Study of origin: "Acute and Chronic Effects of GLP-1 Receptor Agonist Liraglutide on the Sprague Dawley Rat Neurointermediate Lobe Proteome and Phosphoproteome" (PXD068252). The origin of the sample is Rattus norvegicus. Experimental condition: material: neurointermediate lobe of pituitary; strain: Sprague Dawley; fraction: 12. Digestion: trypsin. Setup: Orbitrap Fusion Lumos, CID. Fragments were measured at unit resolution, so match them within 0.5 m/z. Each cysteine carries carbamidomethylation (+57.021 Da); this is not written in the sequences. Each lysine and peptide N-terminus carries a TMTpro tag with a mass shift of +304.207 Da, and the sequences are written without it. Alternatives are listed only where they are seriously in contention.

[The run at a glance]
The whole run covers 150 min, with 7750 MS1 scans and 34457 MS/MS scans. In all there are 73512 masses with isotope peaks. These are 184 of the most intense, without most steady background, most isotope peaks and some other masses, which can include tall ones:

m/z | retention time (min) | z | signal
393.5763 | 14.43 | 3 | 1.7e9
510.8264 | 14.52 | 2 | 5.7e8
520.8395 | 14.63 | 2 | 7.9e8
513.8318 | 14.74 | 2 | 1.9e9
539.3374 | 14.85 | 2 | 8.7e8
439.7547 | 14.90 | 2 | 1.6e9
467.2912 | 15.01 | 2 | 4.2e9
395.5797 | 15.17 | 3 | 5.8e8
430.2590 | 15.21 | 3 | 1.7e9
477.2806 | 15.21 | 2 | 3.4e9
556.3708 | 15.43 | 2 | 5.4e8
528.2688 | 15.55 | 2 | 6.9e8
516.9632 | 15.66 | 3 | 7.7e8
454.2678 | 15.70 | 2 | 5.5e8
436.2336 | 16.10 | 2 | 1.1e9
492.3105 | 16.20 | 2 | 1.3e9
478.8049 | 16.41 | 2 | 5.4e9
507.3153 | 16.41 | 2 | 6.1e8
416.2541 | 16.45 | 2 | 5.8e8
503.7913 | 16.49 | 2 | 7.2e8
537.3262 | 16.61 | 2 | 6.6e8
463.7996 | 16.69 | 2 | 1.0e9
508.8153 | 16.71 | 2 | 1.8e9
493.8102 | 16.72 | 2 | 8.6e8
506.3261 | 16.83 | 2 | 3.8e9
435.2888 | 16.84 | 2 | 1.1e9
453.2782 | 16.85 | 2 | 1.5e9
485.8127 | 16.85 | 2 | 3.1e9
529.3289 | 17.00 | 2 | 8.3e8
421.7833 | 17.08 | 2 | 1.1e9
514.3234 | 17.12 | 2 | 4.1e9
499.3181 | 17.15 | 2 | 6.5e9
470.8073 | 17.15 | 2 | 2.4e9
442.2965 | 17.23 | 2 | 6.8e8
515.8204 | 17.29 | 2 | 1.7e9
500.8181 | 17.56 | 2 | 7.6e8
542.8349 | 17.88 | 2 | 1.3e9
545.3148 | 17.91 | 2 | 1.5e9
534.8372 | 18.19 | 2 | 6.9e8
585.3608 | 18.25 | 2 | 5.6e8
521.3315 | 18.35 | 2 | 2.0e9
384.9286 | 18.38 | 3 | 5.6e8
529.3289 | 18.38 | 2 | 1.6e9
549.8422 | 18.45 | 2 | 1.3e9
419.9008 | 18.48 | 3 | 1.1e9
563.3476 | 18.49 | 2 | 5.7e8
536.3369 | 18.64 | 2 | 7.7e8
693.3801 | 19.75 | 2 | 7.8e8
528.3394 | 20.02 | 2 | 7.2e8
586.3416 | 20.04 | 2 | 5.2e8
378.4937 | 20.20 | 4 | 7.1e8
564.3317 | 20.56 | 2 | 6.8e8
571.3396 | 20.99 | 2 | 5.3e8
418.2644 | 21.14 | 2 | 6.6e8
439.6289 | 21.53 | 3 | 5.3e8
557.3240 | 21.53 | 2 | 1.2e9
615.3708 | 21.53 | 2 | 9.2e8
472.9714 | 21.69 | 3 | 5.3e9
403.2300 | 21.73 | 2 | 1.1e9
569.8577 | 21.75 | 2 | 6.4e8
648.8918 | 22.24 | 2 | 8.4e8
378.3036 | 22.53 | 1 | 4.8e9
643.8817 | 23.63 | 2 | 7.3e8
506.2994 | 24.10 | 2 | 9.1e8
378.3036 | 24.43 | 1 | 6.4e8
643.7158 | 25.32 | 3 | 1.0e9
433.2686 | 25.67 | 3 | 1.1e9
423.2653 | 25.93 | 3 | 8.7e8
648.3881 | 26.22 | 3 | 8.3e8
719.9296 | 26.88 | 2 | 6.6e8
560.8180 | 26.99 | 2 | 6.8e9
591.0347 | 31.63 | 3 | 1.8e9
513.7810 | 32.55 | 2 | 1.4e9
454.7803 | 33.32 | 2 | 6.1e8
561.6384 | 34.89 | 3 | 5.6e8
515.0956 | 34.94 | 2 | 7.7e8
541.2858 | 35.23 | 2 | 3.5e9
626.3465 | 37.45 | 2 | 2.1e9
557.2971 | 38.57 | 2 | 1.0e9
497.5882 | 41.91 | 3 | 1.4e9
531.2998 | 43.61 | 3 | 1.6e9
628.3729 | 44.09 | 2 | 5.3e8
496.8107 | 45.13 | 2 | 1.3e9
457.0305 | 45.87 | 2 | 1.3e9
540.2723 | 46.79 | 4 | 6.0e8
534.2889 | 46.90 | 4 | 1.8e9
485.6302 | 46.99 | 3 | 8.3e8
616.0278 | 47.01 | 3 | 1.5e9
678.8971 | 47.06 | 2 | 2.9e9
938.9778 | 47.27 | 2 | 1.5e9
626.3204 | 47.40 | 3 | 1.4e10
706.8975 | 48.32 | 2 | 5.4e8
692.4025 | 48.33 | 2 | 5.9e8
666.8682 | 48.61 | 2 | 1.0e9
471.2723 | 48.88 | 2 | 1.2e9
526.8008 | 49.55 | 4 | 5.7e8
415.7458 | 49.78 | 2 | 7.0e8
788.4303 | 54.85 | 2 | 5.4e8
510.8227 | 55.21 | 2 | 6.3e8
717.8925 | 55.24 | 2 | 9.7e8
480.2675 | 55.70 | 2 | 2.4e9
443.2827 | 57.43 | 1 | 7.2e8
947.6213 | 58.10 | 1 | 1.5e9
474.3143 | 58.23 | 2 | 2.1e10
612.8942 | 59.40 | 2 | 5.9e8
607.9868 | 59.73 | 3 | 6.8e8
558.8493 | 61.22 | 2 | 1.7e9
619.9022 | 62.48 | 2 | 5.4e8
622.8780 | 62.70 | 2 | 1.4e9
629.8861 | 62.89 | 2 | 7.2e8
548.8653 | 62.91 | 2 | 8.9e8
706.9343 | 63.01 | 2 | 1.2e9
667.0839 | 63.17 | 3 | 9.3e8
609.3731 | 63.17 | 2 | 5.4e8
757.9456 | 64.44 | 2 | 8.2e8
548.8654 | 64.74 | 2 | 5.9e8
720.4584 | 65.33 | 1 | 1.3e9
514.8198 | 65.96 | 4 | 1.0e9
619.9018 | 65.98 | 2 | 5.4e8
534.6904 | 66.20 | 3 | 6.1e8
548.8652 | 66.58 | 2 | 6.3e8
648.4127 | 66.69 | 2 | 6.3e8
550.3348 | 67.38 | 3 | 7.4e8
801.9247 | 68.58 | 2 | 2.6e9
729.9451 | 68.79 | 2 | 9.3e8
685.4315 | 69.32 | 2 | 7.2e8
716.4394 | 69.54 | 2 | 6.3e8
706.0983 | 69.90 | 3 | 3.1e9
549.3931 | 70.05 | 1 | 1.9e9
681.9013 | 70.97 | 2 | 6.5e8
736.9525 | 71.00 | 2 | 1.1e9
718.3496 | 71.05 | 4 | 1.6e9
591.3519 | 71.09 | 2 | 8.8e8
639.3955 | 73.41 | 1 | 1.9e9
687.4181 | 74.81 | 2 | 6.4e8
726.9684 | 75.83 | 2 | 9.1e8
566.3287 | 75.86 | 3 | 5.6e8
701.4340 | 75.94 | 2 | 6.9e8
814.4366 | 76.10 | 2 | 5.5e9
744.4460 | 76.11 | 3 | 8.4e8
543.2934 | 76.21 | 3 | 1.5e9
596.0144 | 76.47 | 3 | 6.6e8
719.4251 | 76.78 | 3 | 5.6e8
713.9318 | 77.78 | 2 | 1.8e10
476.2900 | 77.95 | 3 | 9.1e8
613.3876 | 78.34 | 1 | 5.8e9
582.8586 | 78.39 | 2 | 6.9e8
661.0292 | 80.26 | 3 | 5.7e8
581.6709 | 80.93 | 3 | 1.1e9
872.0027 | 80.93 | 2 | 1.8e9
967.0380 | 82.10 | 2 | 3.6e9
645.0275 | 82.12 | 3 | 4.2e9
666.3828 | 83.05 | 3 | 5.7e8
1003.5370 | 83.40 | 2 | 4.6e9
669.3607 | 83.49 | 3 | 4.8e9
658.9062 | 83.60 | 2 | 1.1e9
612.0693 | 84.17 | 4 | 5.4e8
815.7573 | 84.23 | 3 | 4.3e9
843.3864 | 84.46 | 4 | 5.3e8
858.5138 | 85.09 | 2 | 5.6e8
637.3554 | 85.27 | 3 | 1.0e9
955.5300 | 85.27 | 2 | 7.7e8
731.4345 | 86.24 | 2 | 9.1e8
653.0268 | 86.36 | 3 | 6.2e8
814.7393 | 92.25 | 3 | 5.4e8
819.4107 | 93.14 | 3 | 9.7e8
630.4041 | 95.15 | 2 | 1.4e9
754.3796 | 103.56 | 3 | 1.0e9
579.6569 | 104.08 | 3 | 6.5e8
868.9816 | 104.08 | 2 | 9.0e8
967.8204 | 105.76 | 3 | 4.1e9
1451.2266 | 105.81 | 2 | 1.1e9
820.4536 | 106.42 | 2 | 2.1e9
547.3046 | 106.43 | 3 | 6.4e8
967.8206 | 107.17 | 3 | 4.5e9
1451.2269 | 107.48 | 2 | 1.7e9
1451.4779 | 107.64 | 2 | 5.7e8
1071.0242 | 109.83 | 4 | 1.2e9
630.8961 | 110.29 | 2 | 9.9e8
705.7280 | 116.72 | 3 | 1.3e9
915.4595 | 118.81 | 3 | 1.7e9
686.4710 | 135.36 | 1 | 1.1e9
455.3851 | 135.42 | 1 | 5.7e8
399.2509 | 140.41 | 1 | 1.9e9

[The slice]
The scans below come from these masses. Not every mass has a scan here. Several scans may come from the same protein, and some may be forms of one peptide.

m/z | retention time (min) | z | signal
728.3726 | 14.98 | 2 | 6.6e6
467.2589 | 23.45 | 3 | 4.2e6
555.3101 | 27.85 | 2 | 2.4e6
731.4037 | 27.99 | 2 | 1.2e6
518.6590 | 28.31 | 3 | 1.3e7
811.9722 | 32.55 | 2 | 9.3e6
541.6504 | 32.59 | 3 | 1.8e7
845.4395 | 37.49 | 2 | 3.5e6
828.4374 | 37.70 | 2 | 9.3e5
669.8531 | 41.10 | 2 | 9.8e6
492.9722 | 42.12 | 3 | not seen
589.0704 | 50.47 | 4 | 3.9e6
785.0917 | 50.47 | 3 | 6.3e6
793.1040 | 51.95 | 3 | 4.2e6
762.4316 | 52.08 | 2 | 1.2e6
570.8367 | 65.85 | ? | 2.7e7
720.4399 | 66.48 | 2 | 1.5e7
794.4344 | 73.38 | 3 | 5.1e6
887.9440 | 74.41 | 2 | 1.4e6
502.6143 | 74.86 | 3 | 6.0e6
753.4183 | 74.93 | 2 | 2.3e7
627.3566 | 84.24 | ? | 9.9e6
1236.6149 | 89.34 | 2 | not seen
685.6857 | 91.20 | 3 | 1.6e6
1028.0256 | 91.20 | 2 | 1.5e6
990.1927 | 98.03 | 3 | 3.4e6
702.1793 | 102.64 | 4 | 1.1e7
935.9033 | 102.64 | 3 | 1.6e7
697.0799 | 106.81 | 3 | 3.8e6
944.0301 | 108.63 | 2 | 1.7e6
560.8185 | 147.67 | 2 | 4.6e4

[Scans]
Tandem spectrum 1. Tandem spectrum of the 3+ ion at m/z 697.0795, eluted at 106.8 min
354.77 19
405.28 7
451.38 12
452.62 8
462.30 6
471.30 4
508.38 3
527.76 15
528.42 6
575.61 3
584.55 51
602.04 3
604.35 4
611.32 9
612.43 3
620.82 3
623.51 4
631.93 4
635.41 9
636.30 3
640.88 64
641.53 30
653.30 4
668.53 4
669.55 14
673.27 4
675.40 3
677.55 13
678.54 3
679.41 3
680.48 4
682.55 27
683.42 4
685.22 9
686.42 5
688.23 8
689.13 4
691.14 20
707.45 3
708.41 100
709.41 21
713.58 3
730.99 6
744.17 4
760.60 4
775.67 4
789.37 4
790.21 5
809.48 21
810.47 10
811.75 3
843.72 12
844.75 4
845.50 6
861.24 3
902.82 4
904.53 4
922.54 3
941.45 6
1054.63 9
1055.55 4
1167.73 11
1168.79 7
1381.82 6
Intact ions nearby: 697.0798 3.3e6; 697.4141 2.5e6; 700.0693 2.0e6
Peak assignments: 451.38 y1 +K, 611.32 y2 +C, 708.41 y3 +P, 354.77 y3++, 809.48 y4 +T, 405.28 y4++, 922.54 y5 +L, 843.72 y12++, 604.35 b3 +VLS, 941.45 b6 +SSY, 471.30 b6++, 1054.63 b7 +L, 527.76 b7++, 1167.73 b8 +L, 584.55 b8++, 640.88 b9++ +L, 1381.82 b10 +T, 904.53 y5-H2O, 631.93 b9-H2O++, 682.55 b10-H2O++, 730.99 b11-H2O++, 612.43 y2 M+1, 709.41 y3 M+1, 810.47 y4 M+1, 1055.55 b7 M+1, 1168.79 b8 M+1
Hits:
  VLSSSYLLLTPCK, secure, 99%

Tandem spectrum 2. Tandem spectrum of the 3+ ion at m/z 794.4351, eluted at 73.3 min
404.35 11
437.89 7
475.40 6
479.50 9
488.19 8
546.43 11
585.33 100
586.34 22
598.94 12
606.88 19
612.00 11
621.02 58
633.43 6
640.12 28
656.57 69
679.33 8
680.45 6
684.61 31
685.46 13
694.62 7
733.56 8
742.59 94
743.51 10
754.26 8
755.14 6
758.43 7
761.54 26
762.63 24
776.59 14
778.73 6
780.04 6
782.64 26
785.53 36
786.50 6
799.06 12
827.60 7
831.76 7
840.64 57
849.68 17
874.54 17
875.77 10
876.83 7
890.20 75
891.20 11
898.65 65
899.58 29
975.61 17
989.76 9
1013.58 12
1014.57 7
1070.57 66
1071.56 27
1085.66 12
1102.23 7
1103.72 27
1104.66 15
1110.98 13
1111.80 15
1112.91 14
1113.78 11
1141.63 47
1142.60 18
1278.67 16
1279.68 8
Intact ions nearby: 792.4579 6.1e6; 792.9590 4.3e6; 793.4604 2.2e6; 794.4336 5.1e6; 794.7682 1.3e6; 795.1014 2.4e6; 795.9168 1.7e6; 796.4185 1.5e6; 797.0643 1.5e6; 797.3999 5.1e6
Peak assignments: 488.19 y5, 585.33 y6 +P, 785.53 y8 +TV, 898.65 y9 +L, 1013.58 y10 +D, 1070.57 y11 +G, 1141.63 y12 +A, 1278.67 y13 +H, 640.12 y13++, 989.76 y20++, 404.35 b1 +V, 475.40 b2 +A, 546.43 b3 +A, 633.43 b4 +S, 761.54 b5 +Q, 874.54 b6 +L, 437.89 b6++, 975.61 b7 +T, 1103.72 b8 +Q, 621.02 b9++ +H, 656.57 b10++ +A, 742.59 b12++ +GD, 799.06 b13++ +L, 849.68 b14++ +T, 1085.66 b8-H2O, 840.64 b14-H2O++, 890.20 b15-H2O++, 684.61 y7 or b11++, 733.56 b12-H2O++ or a5, 586.34 y6 M+1, 786.50 y8 M+1, 899.58 y9 M+1, 1014.57 y10 M+1, 1071.56 y11 M+1, 1104.66 b8 M+1, 1142.60 y12 M+1, 1279.68 y13 M+1
Hits:
  VAASQLTQHAGDLTVPAGGQR, secure, 99%

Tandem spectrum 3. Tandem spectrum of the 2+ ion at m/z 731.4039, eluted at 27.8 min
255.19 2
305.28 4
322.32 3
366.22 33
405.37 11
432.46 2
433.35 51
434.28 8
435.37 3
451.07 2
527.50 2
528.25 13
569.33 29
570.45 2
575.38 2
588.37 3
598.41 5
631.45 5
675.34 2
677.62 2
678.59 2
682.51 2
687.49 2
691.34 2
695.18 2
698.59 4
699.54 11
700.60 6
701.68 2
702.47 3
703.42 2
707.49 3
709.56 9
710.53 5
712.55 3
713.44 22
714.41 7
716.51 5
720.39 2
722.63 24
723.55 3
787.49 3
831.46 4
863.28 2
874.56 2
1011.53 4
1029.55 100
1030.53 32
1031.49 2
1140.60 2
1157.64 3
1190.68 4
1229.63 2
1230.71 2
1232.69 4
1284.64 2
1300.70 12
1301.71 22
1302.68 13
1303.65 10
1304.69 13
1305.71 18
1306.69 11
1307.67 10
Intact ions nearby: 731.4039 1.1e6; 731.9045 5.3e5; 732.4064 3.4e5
Peak assignments: 588.37 y6, 831.46 y9 +VGS, 1029.55 y11 +PT, 433.35 b1 +Q, 631.45 b3 +PT, 787.49 b5 +VG, 874.56 b6 +S, 1190.68 b10, 255.19 y2-NH3, 1011.53 y11-H2O, 712.55 b4-H2O, 713.44 b4-NH3, 405.37 a1, 702.47 a4, 722.63 p-H2O++, 434.28 b1 M+1, 1030.53 y11 M+1
Hits:
  QPTVGSTGSAPR, secure, 99%

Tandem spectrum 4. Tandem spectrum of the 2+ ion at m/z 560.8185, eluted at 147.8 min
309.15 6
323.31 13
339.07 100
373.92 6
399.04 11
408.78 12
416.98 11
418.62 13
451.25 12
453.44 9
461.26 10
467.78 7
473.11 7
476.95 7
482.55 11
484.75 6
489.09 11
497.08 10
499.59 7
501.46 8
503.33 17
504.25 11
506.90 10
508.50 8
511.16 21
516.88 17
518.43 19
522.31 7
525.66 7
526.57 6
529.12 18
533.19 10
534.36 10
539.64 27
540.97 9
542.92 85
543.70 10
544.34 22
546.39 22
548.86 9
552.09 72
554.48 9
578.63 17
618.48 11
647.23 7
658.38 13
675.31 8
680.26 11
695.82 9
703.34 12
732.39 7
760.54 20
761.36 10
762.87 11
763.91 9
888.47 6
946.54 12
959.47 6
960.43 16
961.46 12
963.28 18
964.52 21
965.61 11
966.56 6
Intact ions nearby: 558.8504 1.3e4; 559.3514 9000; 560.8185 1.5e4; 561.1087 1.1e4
Peak assignments: 503.33 y4, 703.34 y6 +AE, 618.48 b3 +LAE, 946.54 b6 +QAE, 461.26 a2, 552.09 p-H2O++
Hits:
  LAEQAER, uncertain, 55%

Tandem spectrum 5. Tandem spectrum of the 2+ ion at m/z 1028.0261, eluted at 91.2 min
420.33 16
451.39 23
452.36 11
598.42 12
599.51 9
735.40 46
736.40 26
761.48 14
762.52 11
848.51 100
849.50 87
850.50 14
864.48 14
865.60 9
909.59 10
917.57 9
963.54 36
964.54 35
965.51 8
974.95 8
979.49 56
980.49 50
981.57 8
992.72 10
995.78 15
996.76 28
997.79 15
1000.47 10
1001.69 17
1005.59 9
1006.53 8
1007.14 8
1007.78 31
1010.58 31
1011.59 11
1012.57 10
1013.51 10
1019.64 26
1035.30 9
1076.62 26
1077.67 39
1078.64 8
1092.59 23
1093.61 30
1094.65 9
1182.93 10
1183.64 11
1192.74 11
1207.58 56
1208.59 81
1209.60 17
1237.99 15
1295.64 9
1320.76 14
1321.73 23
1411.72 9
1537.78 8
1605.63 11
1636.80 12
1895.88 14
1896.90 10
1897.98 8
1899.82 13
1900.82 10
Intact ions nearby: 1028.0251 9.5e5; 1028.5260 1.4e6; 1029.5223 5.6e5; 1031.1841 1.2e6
Peak assignments: 451.39 y1 +K, 598.42 y2 +F, 761.48 y3 +Y, 848.51 y4 +S, 963.54 y5 +N[+0.9840], 1076.62 y6 +L, 1320.76 y8 +ED, 420.33 b1 +D, 735.40 b4 +VTD, 864.48 b5 +E, 979.49 b6 +D, 1092.59 b7 +L, 1207.58 b8 +N[+0.9840], 736.40 b4 M+1, 865.60 b5 M+1
Hits:
  DVTDEDLN[+0.9840]SYFK, secure, 99%

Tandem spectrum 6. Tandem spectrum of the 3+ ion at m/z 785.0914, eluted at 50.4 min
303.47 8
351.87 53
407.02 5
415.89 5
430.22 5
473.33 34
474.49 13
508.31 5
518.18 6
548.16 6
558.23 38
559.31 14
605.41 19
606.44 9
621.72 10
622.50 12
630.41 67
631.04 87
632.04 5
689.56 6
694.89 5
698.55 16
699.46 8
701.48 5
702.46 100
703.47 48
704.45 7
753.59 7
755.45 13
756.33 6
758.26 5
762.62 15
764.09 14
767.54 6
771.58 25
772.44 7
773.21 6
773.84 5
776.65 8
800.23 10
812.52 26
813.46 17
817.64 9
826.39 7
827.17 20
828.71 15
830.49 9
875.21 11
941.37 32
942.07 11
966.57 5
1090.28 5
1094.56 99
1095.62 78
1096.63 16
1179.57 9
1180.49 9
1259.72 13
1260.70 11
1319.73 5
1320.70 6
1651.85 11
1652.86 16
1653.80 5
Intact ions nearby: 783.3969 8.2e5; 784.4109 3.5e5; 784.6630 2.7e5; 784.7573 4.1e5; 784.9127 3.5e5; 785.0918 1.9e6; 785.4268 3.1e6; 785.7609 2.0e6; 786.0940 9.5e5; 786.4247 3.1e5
Peak assignments: 508.31 y2 +GK, 605.41 y3 +P, 303.47 y3++, 702.46 y4 +P, 351.87 y4++, 830.49 y5 +Q, 415.89 y5++, 1259.72 y9, 630.41 y9++, 771.58 y12++ +PGQ, 800.23 y13++ +G, 828.71 y14++ +G, 941.37 y16++ +PQ, 473.33 b2 +PA, 698.55 b4 +PQ, 755.45 b5 +G, 812.52 b6 +G, 966.57 b8 +PG, 1094.56 b9 +Q, 1319.73 b11 +PQ, 762.62 b13++ +GM[+15.9949], 1651.85 b14 +Q, 826.39 b14++, 875.21 b15++ +P, 753.59 b13-H2O++, 817.64 b14-H2O++, 474.49 b2 M+1, 606.44 y3 M+1, 699.46 b4 M+1, 703.47 y4 M+1, 756.33 b5 M+1, 1095.62 b9 M+1, 1260.70 y9 M+1
Hits:
  PAPQGGPGQPQGM[+15.9949]QPPGK, probable, 95%

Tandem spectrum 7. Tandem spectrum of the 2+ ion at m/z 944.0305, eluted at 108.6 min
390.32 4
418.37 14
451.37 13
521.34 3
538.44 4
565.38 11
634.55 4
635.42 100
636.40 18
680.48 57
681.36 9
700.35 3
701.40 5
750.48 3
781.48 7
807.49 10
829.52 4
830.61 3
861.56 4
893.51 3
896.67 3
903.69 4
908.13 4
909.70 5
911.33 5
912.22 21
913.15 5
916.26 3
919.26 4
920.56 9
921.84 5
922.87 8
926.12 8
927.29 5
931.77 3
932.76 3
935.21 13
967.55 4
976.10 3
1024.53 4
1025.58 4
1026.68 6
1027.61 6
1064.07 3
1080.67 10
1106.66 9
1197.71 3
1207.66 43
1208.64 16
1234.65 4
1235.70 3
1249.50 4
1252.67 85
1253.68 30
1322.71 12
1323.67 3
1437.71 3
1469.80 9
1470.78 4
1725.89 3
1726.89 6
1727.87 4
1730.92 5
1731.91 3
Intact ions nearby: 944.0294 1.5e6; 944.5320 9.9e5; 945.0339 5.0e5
Peak assignments: 451.37 y1 +K, 538.44 y2 +S, 635.42 y3 +P, 750.48 y4 +D, 807.49 y5 +G, 920.56 y6 +L, 1106.66 y7 +W, 1207.66 y8 +T, 1322.71 y9 +N[+0.9840], 1469.80 y10 +F, 418.37 b1 +I, 565.38 b2 +F, 680.48 b3 +N[+0.9840], 781.48 b4 +T, 967.55 b5 +W, 1080.67 b6 +L, 1252.67 b8 +GD, 521.34 y2-NH3, 1234.65 b8-H2O, 390.32 a1, 935.21 p-H2O++, 636.40 y3 M+1, 681.36 b3 M+1, 1208.64 y8 M+1, 1253.68 b8 M+1, 1323.67 y9 M+1, 1470.78 y10 M+1
Hits:
  IFN[+0.9840]TWLGDPSK, secure, 99%

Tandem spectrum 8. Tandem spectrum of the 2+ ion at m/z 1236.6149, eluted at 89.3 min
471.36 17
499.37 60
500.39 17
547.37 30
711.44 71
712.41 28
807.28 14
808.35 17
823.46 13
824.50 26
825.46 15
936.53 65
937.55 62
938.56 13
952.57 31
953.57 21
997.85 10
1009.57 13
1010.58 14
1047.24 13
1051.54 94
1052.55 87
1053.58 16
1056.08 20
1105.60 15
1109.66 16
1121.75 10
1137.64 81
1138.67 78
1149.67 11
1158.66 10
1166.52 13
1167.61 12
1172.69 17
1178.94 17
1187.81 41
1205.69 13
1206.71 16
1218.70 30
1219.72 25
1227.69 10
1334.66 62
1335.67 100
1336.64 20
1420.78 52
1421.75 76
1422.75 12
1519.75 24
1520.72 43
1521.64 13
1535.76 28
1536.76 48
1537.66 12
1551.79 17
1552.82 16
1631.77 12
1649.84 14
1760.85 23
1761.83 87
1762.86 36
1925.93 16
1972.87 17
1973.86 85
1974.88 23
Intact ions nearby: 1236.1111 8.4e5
Peak assignments: 547.37 y5, 823.46 y7 +FE, 936.53 y8 +I, 1051.54 y9 +D, 1166.52 y10 +D, 1334.66 y12 +PA, 1520.72 y14 +GQ[+0.9840], 1761.83 y16 +LQ, 1973.86 y18 +PD, 1056.08 y19++ +H, 499.37 b2 +GH, 711.44 b4 +PD, 824.50 b5 +L, 952.57 b6 +Q, 1009.57 b7 +G, 1421.75 b11, 1536.76 b12 +D, 1649.84 b13 +I, 1925.93 b15 +FE, 1047.24 y19-H2O++, 1218.70 b9-NH3, 1519.75 b12-NH3, 471.36 a2, 1149.67 b19++ or y10-NH3, 1631.77 y15-NH3 or b13-H2O, 1227.69 p-H2O++, 500.39 b2 M+1, 712.41 b4 M+1, 825.46 b5 M+1, 953.57 b6 M+1, 1167.61 y10 M+1, 1219.72 b9-NH3 M+1, 1422.75 b11 M+1, 1521.64 y14 M+1, 1537.66 b12 M+1, 1762.86 y16 M+1, 1974.88 y18 M+1
Hits:
  GHPDLQGQ[+0.9840]PADDIFESIGDR, uncertain, 60%
  GHPDLQGQPADDIFESIGDR selected as M+1, outside chance, 15%
  GHPDLQ[+0.9840]GQPADDIFESIGDR, outside chance, 10%
Deamidation and a 13C precursor both add about 1 Da.

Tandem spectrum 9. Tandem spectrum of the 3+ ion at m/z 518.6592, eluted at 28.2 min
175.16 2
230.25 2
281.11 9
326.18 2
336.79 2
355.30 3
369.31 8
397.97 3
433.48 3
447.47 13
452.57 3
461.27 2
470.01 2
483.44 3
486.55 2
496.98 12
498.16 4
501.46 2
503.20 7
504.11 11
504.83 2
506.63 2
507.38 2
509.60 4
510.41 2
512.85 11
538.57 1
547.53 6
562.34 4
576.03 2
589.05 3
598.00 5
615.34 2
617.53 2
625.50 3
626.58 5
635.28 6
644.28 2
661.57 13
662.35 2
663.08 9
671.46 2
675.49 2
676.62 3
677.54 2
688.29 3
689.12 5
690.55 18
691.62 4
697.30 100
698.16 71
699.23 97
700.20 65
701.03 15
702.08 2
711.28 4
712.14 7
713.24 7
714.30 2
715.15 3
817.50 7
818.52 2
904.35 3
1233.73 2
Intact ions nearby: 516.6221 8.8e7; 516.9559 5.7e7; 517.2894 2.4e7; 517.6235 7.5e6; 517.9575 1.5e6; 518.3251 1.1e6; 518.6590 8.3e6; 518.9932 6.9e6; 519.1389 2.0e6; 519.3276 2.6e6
Peak assignments: 175.16 y1 +R, 461.27 y4 +TGQ, 562.34 y5 +T, 661.57 y6 +V, 817.50 y8 +GV, 369.31 b1++ +K, 397.97 b2++ +G, 447.47 b3++ +V, 496.98 b4++ +V, 547.53 b5++ +T, 598.00 b6++ +T, 626.58 b7++ +G, 690.55 b8++ +Q, 512.85 p-H2O+++, 818.52 y8 M+1
Hits:
  KGVVTTGQR, probable, 90%

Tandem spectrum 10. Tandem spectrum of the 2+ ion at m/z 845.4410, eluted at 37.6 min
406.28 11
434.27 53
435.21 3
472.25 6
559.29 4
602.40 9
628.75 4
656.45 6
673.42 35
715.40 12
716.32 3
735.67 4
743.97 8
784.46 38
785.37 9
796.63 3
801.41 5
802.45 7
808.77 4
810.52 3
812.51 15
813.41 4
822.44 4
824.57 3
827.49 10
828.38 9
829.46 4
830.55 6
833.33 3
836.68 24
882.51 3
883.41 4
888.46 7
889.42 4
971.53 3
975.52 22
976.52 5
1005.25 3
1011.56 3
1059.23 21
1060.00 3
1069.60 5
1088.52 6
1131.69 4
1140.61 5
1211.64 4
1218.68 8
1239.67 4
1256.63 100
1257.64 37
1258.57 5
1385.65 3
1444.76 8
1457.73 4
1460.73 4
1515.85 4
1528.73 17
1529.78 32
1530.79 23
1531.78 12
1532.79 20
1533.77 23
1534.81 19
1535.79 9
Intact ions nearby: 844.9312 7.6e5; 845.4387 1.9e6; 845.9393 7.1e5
Peak assignments: 472.25 y4, 559.29 y5 +S, 673.42 y6 +N, 801.41 y7 +Q, 888.46 y8 +S, 975.52 y9 +S, 1088.52 y10 +I, 1256.63 y12 +PA, 434.27 b1 +E, 602.40 b3 +PA, 715.40 b4 +I, 802.45 b5 +S, 1131.69 b8 +SQN, 1218.68 b9 +S, 1444.76 b11 +PE, 1515.85 b12 +A, 1239.67 y12-NH3, 784.46 b5-H2O, 406.28 a1, 836.68 p-H2O++, 435.21 b1 M+1, 716.32 b4 M+1, 785.37 b5-H2O M+1, 976.52 y9 M+1, 1257.64 y12 M+1
Hits:
  EPAISSQNSPEAR, secure, 99%

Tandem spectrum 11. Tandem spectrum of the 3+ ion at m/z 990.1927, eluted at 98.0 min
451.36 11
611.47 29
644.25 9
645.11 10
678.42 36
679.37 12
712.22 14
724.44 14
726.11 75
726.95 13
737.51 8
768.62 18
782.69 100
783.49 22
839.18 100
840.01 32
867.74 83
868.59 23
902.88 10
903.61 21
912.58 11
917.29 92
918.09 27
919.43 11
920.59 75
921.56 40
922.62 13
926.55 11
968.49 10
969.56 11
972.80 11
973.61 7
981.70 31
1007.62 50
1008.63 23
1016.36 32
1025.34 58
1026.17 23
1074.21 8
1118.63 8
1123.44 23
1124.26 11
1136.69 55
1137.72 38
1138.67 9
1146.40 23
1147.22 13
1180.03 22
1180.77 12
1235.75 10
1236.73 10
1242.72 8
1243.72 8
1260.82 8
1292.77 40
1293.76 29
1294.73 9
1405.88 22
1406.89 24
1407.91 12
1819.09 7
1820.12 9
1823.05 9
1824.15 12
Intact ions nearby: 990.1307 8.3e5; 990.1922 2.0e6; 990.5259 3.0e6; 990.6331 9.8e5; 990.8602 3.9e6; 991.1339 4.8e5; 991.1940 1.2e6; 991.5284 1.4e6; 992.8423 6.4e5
Peak assignments: 451.36 y1 +K, 611.47 y2 +C, 724.44 y3 +I, 920.59 y5 +PV, 1007.62 y6 +S, 1136.69 y7 +E, 1235.75 y8 +V, 1292.77 y9 +G, 1405.88 y10 +L, 1146.40 y17++, 678.42 b3 +MLE, 912.58 b5 +PH, 644.25 b8++ +SCQ, 726.11 b9++ +Y, 782.69 b10++ +I, 839.18 b11++ +L, 867.74 b12++ +G, 917.29 b13++ +V, 981.70 b14++ +E, 1025.34 b15++ +S, 1123.44 b17++ +PV, 1180.03 b18++ +I, 903.61 y5-NH3, 1118.63 y7-H2O, 679.37 b3 M+1, 921.56 y5 M+1, 1008.63 y6 M+1, 1137.72 y7 M+1, 1293.76 y9 M+1
Hits:
  MLEPHSCQYILGVESPVICK, secure, 99%

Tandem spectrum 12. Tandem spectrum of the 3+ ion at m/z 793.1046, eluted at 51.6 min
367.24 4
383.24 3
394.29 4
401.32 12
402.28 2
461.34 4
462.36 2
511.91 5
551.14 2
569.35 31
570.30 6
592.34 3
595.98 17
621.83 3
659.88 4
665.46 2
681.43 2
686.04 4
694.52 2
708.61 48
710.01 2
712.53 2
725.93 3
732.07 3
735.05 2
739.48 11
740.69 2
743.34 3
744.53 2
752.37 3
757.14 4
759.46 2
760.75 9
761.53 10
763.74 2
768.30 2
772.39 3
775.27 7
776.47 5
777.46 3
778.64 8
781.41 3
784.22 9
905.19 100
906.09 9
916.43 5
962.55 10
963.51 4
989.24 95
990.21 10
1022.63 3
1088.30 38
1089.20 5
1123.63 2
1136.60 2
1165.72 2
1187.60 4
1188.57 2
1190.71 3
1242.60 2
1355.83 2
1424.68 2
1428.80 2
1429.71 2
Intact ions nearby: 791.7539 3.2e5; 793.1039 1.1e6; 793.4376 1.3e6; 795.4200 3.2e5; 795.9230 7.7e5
Peak assignments: 401.32 y4, 569.35 y6 +PA, 962.55 y10, 1187.60 y12 +PQ, 1355.83 y14 +PA, 461.34 b1 +R, 752.37 b4 +PPP, 1022.63 b7 +AQA, 511.91 b7++, 1190.71 b9 +PA, 595.98 b9++, 708.61 b11++ +PQ, 757.14 b12++ +P, 905.19 b15++ +APQ, 989.24 b17++ +PA, 1088.30 b19++ +PT, 383.24 y4-H2O, 402.28 y4 M+1, 462.36 b1 M+1, 570.30 y6 M+1, 963.51 y10 M+1, 1188.57 y12 M+1
Hits:
  RPPPAQAPAPQPAPQPAPTPS, secure, 99%

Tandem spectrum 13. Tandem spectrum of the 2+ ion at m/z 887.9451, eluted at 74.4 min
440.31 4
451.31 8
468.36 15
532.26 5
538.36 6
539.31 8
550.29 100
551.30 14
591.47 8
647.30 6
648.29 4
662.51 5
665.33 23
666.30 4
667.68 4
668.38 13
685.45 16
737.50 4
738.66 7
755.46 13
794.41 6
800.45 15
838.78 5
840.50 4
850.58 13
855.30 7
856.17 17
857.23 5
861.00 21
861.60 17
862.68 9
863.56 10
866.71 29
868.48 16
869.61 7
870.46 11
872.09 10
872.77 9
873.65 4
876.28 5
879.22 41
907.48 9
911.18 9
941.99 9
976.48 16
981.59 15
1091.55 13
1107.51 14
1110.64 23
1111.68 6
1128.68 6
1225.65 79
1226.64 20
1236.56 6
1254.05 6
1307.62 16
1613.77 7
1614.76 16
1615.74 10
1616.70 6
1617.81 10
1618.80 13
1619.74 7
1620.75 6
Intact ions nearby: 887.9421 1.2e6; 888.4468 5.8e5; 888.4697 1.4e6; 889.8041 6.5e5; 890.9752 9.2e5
Peak assignments: 550.29 y6, 665.33 y7 +N[+0.9840], 794.41 y8 +E, 907.48 y9 +L, 1107.51 y11 +SI, 1236.56 y12 +E, 1307.62 y13 +A, 468.36 b1 +Y, 539.31 b2 +A, 668.38 b3 +E, 755.46 b4 +S, 868.48 b5 +I, 981.59 b6 +L, 1110.64 b7 +E, 1225.65 b8 +N[+0.9840], 532.26 y6-H2O, 647.30 y7-H2O, 737.50 b4-H2O, 850.58 b5-H2O, 440.31 a1, 840.50 a5, 879.22 p-H2O++, 551.30 y6 M+1, 666.30 y7 M+1, 869.61 b5 M+1, 1111.68 b7 M+1, 1226.64 b8 M+1
Hits:
  YAESILEN[+0.9840]GSSSGR, secure, 99%

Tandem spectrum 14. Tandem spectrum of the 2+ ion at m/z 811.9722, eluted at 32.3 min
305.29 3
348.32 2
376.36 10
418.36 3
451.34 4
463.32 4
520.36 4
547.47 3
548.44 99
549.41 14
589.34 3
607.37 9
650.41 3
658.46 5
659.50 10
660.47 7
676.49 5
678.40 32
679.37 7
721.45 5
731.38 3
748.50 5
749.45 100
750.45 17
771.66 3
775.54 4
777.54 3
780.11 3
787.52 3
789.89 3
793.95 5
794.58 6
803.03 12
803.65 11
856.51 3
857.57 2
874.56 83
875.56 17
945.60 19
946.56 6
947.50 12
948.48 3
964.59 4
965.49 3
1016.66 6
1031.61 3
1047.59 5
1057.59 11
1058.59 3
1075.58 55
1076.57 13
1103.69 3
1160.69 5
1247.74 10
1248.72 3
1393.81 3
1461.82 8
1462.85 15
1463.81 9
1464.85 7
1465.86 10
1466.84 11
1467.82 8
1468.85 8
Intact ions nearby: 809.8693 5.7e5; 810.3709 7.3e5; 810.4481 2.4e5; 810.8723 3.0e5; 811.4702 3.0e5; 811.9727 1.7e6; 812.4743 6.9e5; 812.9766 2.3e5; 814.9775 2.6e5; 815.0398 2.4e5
Peak assignments: 451.34 y1 +K, 548.44 y2 +P, 676.49 y3 +Q, 777.54 y4 +T, 874.56 y5 +P, 945.60 y6 +A, 1016.66 y7 +A, 1103.69 y8 +S, 1160.69 y9 +G, 1247.74 y10 +S, 376.36 b1 +A, 463.32 b2 +S, 520.36 b3 +G, 607.37 b4 +S, 678.40 b5 +A, 749.45 b6 +A, 947.50 b8 +PT, 1075.58 b9 +Q, 658.46 y3-H2O, 659.50 y3-NH3, 856.51 y5-H2O, 589.34 b4-H2O, 731.38 b6-H2O, 1057.59 b9-H2O, 348.32 a1, 650.41 a5, 721.45 a6, 1047.59 a9, 803.03 p-H2O++, 549.41 y2 M+1, 679.37 b5 M+1, 750.45 b6 M+1, 875.56 y5 M+1, 946.56 y6 M+1, 948.48 b8 M+1, 1076.57 b9 M+1, 1248.72 y10 M+1
Hits:
  ASGSAAPTQPK, secure, 99%

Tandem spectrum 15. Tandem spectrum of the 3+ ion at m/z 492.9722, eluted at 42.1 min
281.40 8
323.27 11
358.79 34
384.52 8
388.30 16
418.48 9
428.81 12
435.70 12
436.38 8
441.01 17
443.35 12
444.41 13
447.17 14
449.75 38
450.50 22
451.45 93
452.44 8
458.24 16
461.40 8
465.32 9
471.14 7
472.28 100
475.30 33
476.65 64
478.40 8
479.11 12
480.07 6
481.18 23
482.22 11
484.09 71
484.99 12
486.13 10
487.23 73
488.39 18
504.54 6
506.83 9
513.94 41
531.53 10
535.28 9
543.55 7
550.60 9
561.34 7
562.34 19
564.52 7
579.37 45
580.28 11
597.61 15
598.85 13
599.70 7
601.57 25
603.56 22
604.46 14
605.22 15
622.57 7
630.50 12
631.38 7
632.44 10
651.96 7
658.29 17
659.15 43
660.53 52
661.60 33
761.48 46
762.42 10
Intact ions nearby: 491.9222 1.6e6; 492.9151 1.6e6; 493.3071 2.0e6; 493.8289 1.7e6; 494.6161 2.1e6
Peak assignments: 451.45 y1 +K, 579.37 y2 +Q, 358.79 y3++ +H, 418.48 b1 +I, 531.53 b2 +L, 632.44 b3 +T, 761.48 b4 +E, 449.75 b5++ +H, 513.94 b6++ +Q, 561.34 y2-H2O, 562.34 y2-NH3, 487.23 p-H2O+++, 452.44 y1 M+1, 580.28 y2 M+1, 762.42 b4 M+1
Hits:
  ILTEHQK, secure, 98%

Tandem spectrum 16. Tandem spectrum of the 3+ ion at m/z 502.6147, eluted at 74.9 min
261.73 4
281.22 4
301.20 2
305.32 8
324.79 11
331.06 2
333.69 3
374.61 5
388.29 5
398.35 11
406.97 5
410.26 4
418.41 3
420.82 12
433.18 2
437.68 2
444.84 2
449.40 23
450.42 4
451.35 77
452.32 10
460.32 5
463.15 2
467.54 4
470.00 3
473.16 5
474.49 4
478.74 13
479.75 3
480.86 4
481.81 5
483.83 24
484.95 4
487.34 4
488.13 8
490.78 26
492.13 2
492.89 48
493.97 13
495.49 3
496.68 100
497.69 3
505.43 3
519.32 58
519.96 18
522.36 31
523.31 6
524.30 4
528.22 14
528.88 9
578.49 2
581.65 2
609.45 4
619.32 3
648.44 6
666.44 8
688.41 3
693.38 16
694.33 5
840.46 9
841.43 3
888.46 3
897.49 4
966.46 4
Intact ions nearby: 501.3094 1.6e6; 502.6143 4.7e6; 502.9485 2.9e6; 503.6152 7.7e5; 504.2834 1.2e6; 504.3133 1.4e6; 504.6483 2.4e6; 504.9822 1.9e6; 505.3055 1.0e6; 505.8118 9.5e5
Peak assignments: 451.35 y1 +K, 522.36 y2 +A, 609.45 y3 +S, 666.44 y4 +G, 333.69 y4++, 418.41 b1 +L, 578.49 b2 +C, 693.38 b3 +D, 840.46 b4 +F, 420.82 b4++, 897.49 b5 +G, 449.40 b5++, 492.89 b6++ +S, 528.22 b7++ +A, 324.79 y4-H2O++, 398.35 y5-H2O++, 966.46 b6-H2O, 483.83 b6-H2O++, 519.32 b7-H2O++, 496.68 p-H2O+++, 452.32 y1 M+1, 523.31 y2 M+1, 694.33 b3 M+1, 841.43 b4 M+1
Hits:
  LCDFGSAK, secure, 99%

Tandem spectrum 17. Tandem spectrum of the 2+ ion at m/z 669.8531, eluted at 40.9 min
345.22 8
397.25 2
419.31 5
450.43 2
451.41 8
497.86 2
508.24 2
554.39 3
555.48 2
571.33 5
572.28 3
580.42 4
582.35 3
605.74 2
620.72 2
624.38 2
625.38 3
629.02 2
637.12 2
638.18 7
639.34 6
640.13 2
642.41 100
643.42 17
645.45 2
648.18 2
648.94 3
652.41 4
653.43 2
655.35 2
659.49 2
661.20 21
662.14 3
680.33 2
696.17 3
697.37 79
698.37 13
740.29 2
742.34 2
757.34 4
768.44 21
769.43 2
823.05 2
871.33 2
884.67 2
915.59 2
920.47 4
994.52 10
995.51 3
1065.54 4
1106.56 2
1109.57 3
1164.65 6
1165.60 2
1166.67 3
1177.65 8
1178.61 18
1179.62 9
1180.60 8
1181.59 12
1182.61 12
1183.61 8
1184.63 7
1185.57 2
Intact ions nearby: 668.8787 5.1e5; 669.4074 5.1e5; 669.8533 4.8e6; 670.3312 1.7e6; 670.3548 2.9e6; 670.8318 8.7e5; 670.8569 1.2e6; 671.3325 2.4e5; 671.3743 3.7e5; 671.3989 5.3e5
Peak assignments: 345.22 y3 +AVR, 571.33 y5 +PE, 642.41 y6 +A, 757.34 y7 +D, 920.47 y8 +Y, 419.31 b1 +N, 582.35 b2 +Y, 697.37 b3 +D, 768.44 b4 +A, 994.52 b6 +PE, 1065.54 b7 +A, 1164.65 b8 +V, 624.38 y6-H2O, 625.38 y6-NH3, 680.33 b3-NH3, 661.20 p-H2O++, 643.42 y6 M+1, 698.37 b3 M+1, 769.43 b4 M+1, 995.51 b6 M+1, 1165.60 b8 M+1
Hits:
  NYDAPEAVR, secure, 99%

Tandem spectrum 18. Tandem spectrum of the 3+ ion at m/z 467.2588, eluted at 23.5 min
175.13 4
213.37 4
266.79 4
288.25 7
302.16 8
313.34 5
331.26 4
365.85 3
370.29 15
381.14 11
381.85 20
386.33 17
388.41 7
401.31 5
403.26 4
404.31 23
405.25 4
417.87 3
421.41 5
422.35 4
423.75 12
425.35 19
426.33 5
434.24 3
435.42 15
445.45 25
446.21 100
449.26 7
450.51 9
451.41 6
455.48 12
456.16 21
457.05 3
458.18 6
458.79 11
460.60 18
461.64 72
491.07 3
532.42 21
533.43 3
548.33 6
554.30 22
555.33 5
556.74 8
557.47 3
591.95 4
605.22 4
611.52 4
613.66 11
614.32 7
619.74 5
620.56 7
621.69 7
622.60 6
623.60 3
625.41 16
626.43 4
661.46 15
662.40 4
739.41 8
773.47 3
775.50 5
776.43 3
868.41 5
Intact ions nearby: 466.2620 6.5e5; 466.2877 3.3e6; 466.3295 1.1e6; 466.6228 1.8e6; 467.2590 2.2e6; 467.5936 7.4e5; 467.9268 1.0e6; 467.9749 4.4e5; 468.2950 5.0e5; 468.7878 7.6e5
Peak assignments: 175.13 y1 +R, 288.25 y2 +I, 425.35 y3 +H, 554.30 y4 +E, 625.41 y5 +A, 313.34 y5++, 739.41 y6 +N, 370.29 y6++, 868.41 y7 +E, 404.31 b1 +V, 532.42 b2 +Q, 661.46 b3 +E, 775.50 b4 +N, 423.75 b5++ +A, 556.74 b7++ +EH, 613.66 b8++ +I, 461.64 p-H2O+++, 405.25 b1 M+1, 426.33 y3 M+1, 533.43 b2 M+1, 555.33 y4 M+1, 626.43 y5 M+1, 662.40 b3 M+1, 776.43 b4 M+1
Hits:
  VQENAEHIR, secure, 99%

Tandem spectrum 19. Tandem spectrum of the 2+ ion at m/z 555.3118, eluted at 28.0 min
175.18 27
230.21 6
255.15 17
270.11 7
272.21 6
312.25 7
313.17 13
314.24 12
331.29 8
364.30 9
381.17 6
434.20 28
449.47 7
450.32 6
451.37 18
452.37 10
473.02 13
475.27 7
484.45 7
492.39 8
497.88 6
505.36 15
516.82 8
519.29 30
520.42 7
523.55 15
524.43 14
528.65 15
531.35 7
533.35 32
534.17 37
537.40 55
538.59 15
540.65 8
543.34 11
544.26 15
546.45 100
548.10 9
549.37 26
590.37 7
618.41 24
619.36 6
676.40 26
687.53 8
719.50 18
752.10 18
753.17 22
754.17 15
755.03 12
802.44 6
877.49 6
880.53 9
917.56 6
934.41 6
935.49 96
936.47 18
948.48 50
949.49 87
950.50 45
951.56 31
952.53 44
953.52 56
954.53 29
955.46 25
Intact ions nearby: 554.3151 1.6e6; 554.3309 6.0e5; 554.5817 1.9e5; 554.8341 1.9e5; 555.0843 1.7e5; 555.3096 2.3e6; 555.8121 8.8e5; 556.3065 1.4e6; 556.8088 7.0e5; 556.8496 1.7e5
Peak assignments: 175.18 y1 +R, 492.39 y4 +TTD, 676.40 y6 +AL, 434.20 b1 +E, 505.36 b2 +A, 618.41 b3 +L, 719.50 b4 +T, 935.49 b6 +TD, 272.21 y2-H2O, 475.27 y4-NH3, 802.44 b5-H2O, 917.56 b6-H2O, 590.37 a3, 546.45 p-H2O++, 619.36 b3 M+1, 936.47 b6 M+1
Hits:
  EALTTDR, probable, 95%

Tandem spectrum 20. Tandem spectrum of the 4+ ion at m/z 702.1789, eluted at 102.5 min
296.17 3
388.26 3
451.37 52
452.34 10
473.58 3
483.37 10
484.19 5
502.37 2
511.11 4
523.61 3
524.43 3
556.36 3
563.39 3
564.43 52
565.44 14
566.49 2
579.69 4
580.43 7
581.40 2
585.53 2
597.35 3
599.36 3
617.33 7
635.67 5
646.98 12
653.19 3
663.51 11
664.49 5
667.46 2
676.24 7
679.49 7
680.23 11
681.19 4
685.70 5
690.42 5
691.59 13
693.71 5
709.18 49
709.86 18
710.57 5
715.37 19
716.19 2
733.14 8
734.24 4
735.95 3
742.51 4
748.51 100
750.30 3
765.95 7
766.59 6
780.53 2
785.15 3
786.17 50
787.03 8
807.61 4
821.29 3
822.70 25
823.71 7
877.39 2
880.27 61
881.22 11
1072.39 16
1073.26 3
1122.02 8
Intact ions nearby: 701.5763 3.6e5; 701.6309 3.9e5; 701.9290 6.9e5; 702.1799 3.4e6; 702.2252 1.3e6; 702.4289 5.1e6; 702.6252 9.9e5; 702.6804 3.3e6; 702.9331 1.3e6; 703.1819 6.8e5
Peak assignments: 451.37 y1 +K, 564.43 y2 +L, 663.51 y3 +V, 483.37 b3++ +DIK, 709.86 b7++, 822.70 b9++ +LL, 880.27 b10++ +D, 1072.39 b14++, 452.34 y1 M+1, 565.44 y2 M+1, 664.49 y3 M+1
Hits:
  DIKPQNLLLDPDTAVLK, secure, 99%

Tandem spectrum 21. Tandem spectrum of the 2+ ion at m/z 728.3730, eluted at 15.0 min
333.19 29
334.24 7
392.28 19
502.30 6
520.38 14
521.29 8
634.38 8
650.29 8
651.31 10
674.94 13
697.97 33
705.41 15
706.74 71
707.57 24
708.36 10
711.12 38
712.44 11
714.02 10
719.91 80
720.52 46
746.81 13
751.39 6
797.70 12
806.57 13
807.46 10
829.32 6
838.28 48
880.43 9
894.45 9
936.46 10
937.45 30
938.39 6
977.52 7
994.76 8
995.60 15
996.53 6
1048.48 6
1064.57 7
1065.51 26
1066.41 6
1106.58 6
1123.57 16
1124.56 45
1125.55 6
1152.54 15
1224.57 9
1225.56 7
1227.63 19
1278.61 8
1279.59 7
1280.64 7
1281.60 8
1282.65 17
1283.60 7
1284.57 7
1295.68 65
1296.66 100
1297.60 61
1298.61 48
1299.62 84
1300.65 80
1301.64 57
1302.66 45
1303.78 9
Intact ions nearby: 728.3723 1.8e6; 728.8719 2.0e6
Peak assignments: 333.19 y3 +GTR, 650.29 y6 +STE, 751.39 y7 +T, 936.46 y10 +GGA, 1064.57 y11 +Q, 392.28 b1 +S, 520.38 b2 +Q, 634.38 b4 +GG, 705.41 b5 +A, 806.57 b6 +T, 994.76 b8 +ST, 1123.57 b9 +E, 1281.60 b11 +GT, 502.30 b2-H2O, 977.52 b8-NH3, 1106.58 b9-NH3
Hits:
  SQGGATSTEGTR, probable, 90%

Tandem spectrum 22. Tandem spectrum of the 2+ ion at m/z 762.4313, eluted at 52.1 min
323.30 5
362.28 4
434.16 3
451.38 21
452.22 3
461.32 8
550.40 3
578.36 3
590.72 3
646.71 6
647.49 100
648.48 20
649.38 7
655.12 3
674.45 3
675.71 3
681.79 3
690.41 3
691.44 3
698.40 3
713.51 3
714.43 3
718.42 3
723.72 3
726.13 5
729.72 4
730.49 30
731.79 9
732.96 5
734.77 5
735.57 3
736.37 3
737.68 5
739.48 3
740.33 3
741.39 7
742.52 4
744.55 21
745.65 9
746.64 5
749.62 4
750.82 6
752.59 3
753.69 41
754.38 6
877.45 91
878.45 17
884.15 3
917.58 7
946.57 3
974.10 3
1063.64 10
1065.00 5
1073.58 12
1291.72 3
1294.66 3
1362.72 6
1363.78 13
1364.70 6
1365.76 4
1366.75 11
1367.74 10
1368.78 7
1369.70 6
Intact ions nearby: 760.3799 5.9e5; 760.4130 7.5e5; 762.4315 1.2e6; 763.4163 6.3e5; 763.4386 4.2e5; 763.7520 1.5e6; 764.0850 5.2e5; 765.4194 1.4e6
Peak assignments: 451.38 y1 +K, 550.40 y2 +V, 647.49 y3 +P, 1063.64 y7, 362.28 b1 +G, 461.32 b2 +V, 1073.58 b8, 744.55 y4-H2O or b5-H2O, 877.45 y5 or b6, 753.69 p-H2O++, 452.22 y1 M+1, 648.48 y3 M+1
Hits:
  GVGEDDPVK, probable, 95%

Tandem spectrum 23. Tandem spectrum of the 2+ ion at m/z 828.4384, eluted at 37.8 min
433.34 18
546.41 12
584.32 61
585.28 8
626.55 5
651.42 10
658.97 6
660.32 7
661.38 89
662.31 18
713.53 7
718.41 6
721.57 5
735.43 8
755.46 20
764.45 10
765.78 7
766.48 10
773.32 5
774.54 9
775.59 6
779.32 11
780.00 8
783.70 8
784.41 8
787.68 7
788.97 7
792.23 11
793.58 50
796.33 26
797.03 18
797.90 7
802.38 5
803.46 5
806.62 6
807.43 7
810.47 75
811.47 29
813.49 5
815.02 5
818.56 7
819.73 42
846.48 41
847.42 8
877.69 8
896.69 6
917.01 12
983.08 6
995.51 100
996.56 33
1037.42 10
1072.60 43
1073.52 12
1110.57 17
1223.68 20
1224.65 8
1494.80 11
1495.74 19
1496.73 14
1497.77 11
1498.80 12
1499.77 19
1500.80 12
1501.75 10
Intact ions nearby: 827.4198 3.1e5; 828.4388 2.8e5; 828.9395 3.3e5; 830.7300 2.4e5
Peak assignments: 584.32 y5, 713.53 y6 +E, 810.47 y7 +P, 995.51 y9 +GQ, 1110.57 y10 +D, 1223.68 y11 +I, 433.34 b1 +Q, 546.41 b2 +I, 661.38 b3 +D, 718.41 b4 +G, 846.48 b5 +Q, 1072.60 b7 +PE, 818.56 a5, 819.73 p-H2O++, 585.28 y5 M+1, 662.31 b3 M+1, 811.47 y7 M+1, 847.42 b5 M+1, 996.56 y9 M+1, 1073.52 b7 M+1, 1224.65 y11 M+1
Hits:
  QIDGQPEPSQPR, secure, 99%

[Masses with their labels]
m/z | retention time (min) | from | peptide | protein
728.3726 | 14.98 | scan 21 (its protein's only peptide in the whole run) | SQGGATSTEGTR | Spart (rests on one peptide)
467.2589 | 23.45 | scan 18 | VQENAEHIR | Noc2l
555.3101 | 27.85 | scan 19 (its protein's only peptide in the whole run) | EALTTDR | Prkcd (rests on one peptide)
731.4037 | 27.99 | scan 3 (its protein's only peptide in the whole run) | QPTVGSTGSAPR | Arid2 (rests on one peptide)
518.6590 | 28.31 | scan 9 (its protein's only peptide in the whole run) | KGVVTTGQR | Ptgfrn (rests on one peptide)
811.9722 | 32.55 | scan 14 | ASGSAAPTQPK | H1f10
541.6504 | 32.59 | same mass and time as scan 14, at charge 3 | ASGSAAPTQPK | H1f10
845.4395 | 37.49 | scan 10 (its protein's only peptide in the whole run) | EPAISSQNSPEAR | Tcea1 (rests on one peptide)
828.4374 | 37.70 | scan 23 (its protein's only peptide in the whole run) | QIDGQPEPSQPR | Dennd2a (rests on one peptide)
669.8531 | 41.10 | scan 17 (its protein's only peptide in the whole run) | NYDAPEAVR | Pla2g6 (rests on one peptide)
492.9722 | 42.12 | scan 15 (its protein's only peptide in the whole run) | ILTEHQK | Rif1 (rests on one peptide)
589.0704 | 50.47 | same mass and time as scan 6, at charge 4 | PAPQGGPGQPQGM[+15.9949]QPPGK | Syn2
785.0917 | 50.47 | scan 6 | PAPQGGPGQPQGM[+15.9949]QPPGK | Syn2
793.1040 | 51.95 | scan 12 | RPPPAQAPAPQPAPQPAPTPS | Syn2
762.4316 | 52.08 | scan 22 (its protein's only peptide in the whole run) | GVGEDDPVK | Ibtk (rests on one peptide)
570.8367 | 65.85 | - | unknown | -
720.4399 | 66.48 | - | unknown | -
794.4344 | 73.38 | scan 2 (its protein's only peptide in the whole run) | VAASQLTQHAGDLTVPAGGQR | Arfip1 (rests on one peptide)
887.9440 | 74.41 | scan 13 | YAESILEN[+0.9840]GSSSGR | Hectd4
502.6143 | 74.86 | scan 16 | LCDFGSAK | Gsk3b (or a close relative)
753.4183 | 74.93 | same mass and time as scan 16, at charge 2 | LCDFGSAK | Gsk3b (or a close relative)
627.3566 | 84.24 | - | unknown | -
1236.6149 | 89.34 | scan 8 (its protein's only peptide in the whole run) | GHPDLQGQ[+0.9840]PADDIFESIGDR (uncertain) | Lman1 (rests on one peptide)
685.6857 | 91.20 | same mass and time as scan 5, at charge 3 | DVTDEDLN[+0.9840]SYFK | Hibch
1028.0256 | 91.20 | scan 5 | DVTDEDLN[+0.9840]SYFK | Hibch
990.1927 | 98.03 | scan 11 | MLEPHSCQYILGVESPVICK | Erlec1
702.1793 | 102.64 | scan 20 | DIKPQNLLLDPDTAVLK | Gsk3b
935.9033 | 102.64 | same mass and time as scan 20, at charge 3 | DIKPQNLLLDPDTAVLK | Gsk3b
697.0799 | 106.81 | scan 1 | VLSSSYLLLTPCK | Msto1
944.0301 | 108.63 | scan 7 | IFN[+0.9840]TWLGDPSK | Abat
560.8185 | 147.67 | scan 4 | LAEQAER (uncertain) | Ywhae (or a close relative), if the peptide is right

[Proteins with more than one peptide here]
- Scans 6 and 12: 2 peptides of Synapsin-2 (Syn2, Q63537). These scans cover residues 59-79 and 454-471 of its 586 residues.
- Scans 16 and 20: 2 peptides of Glycogen synthase kinase-3 beta (Gsk3b, P18266). These scans cover residues 181-205 of its 420 residues. 1 of the peptides could also come from a close relative.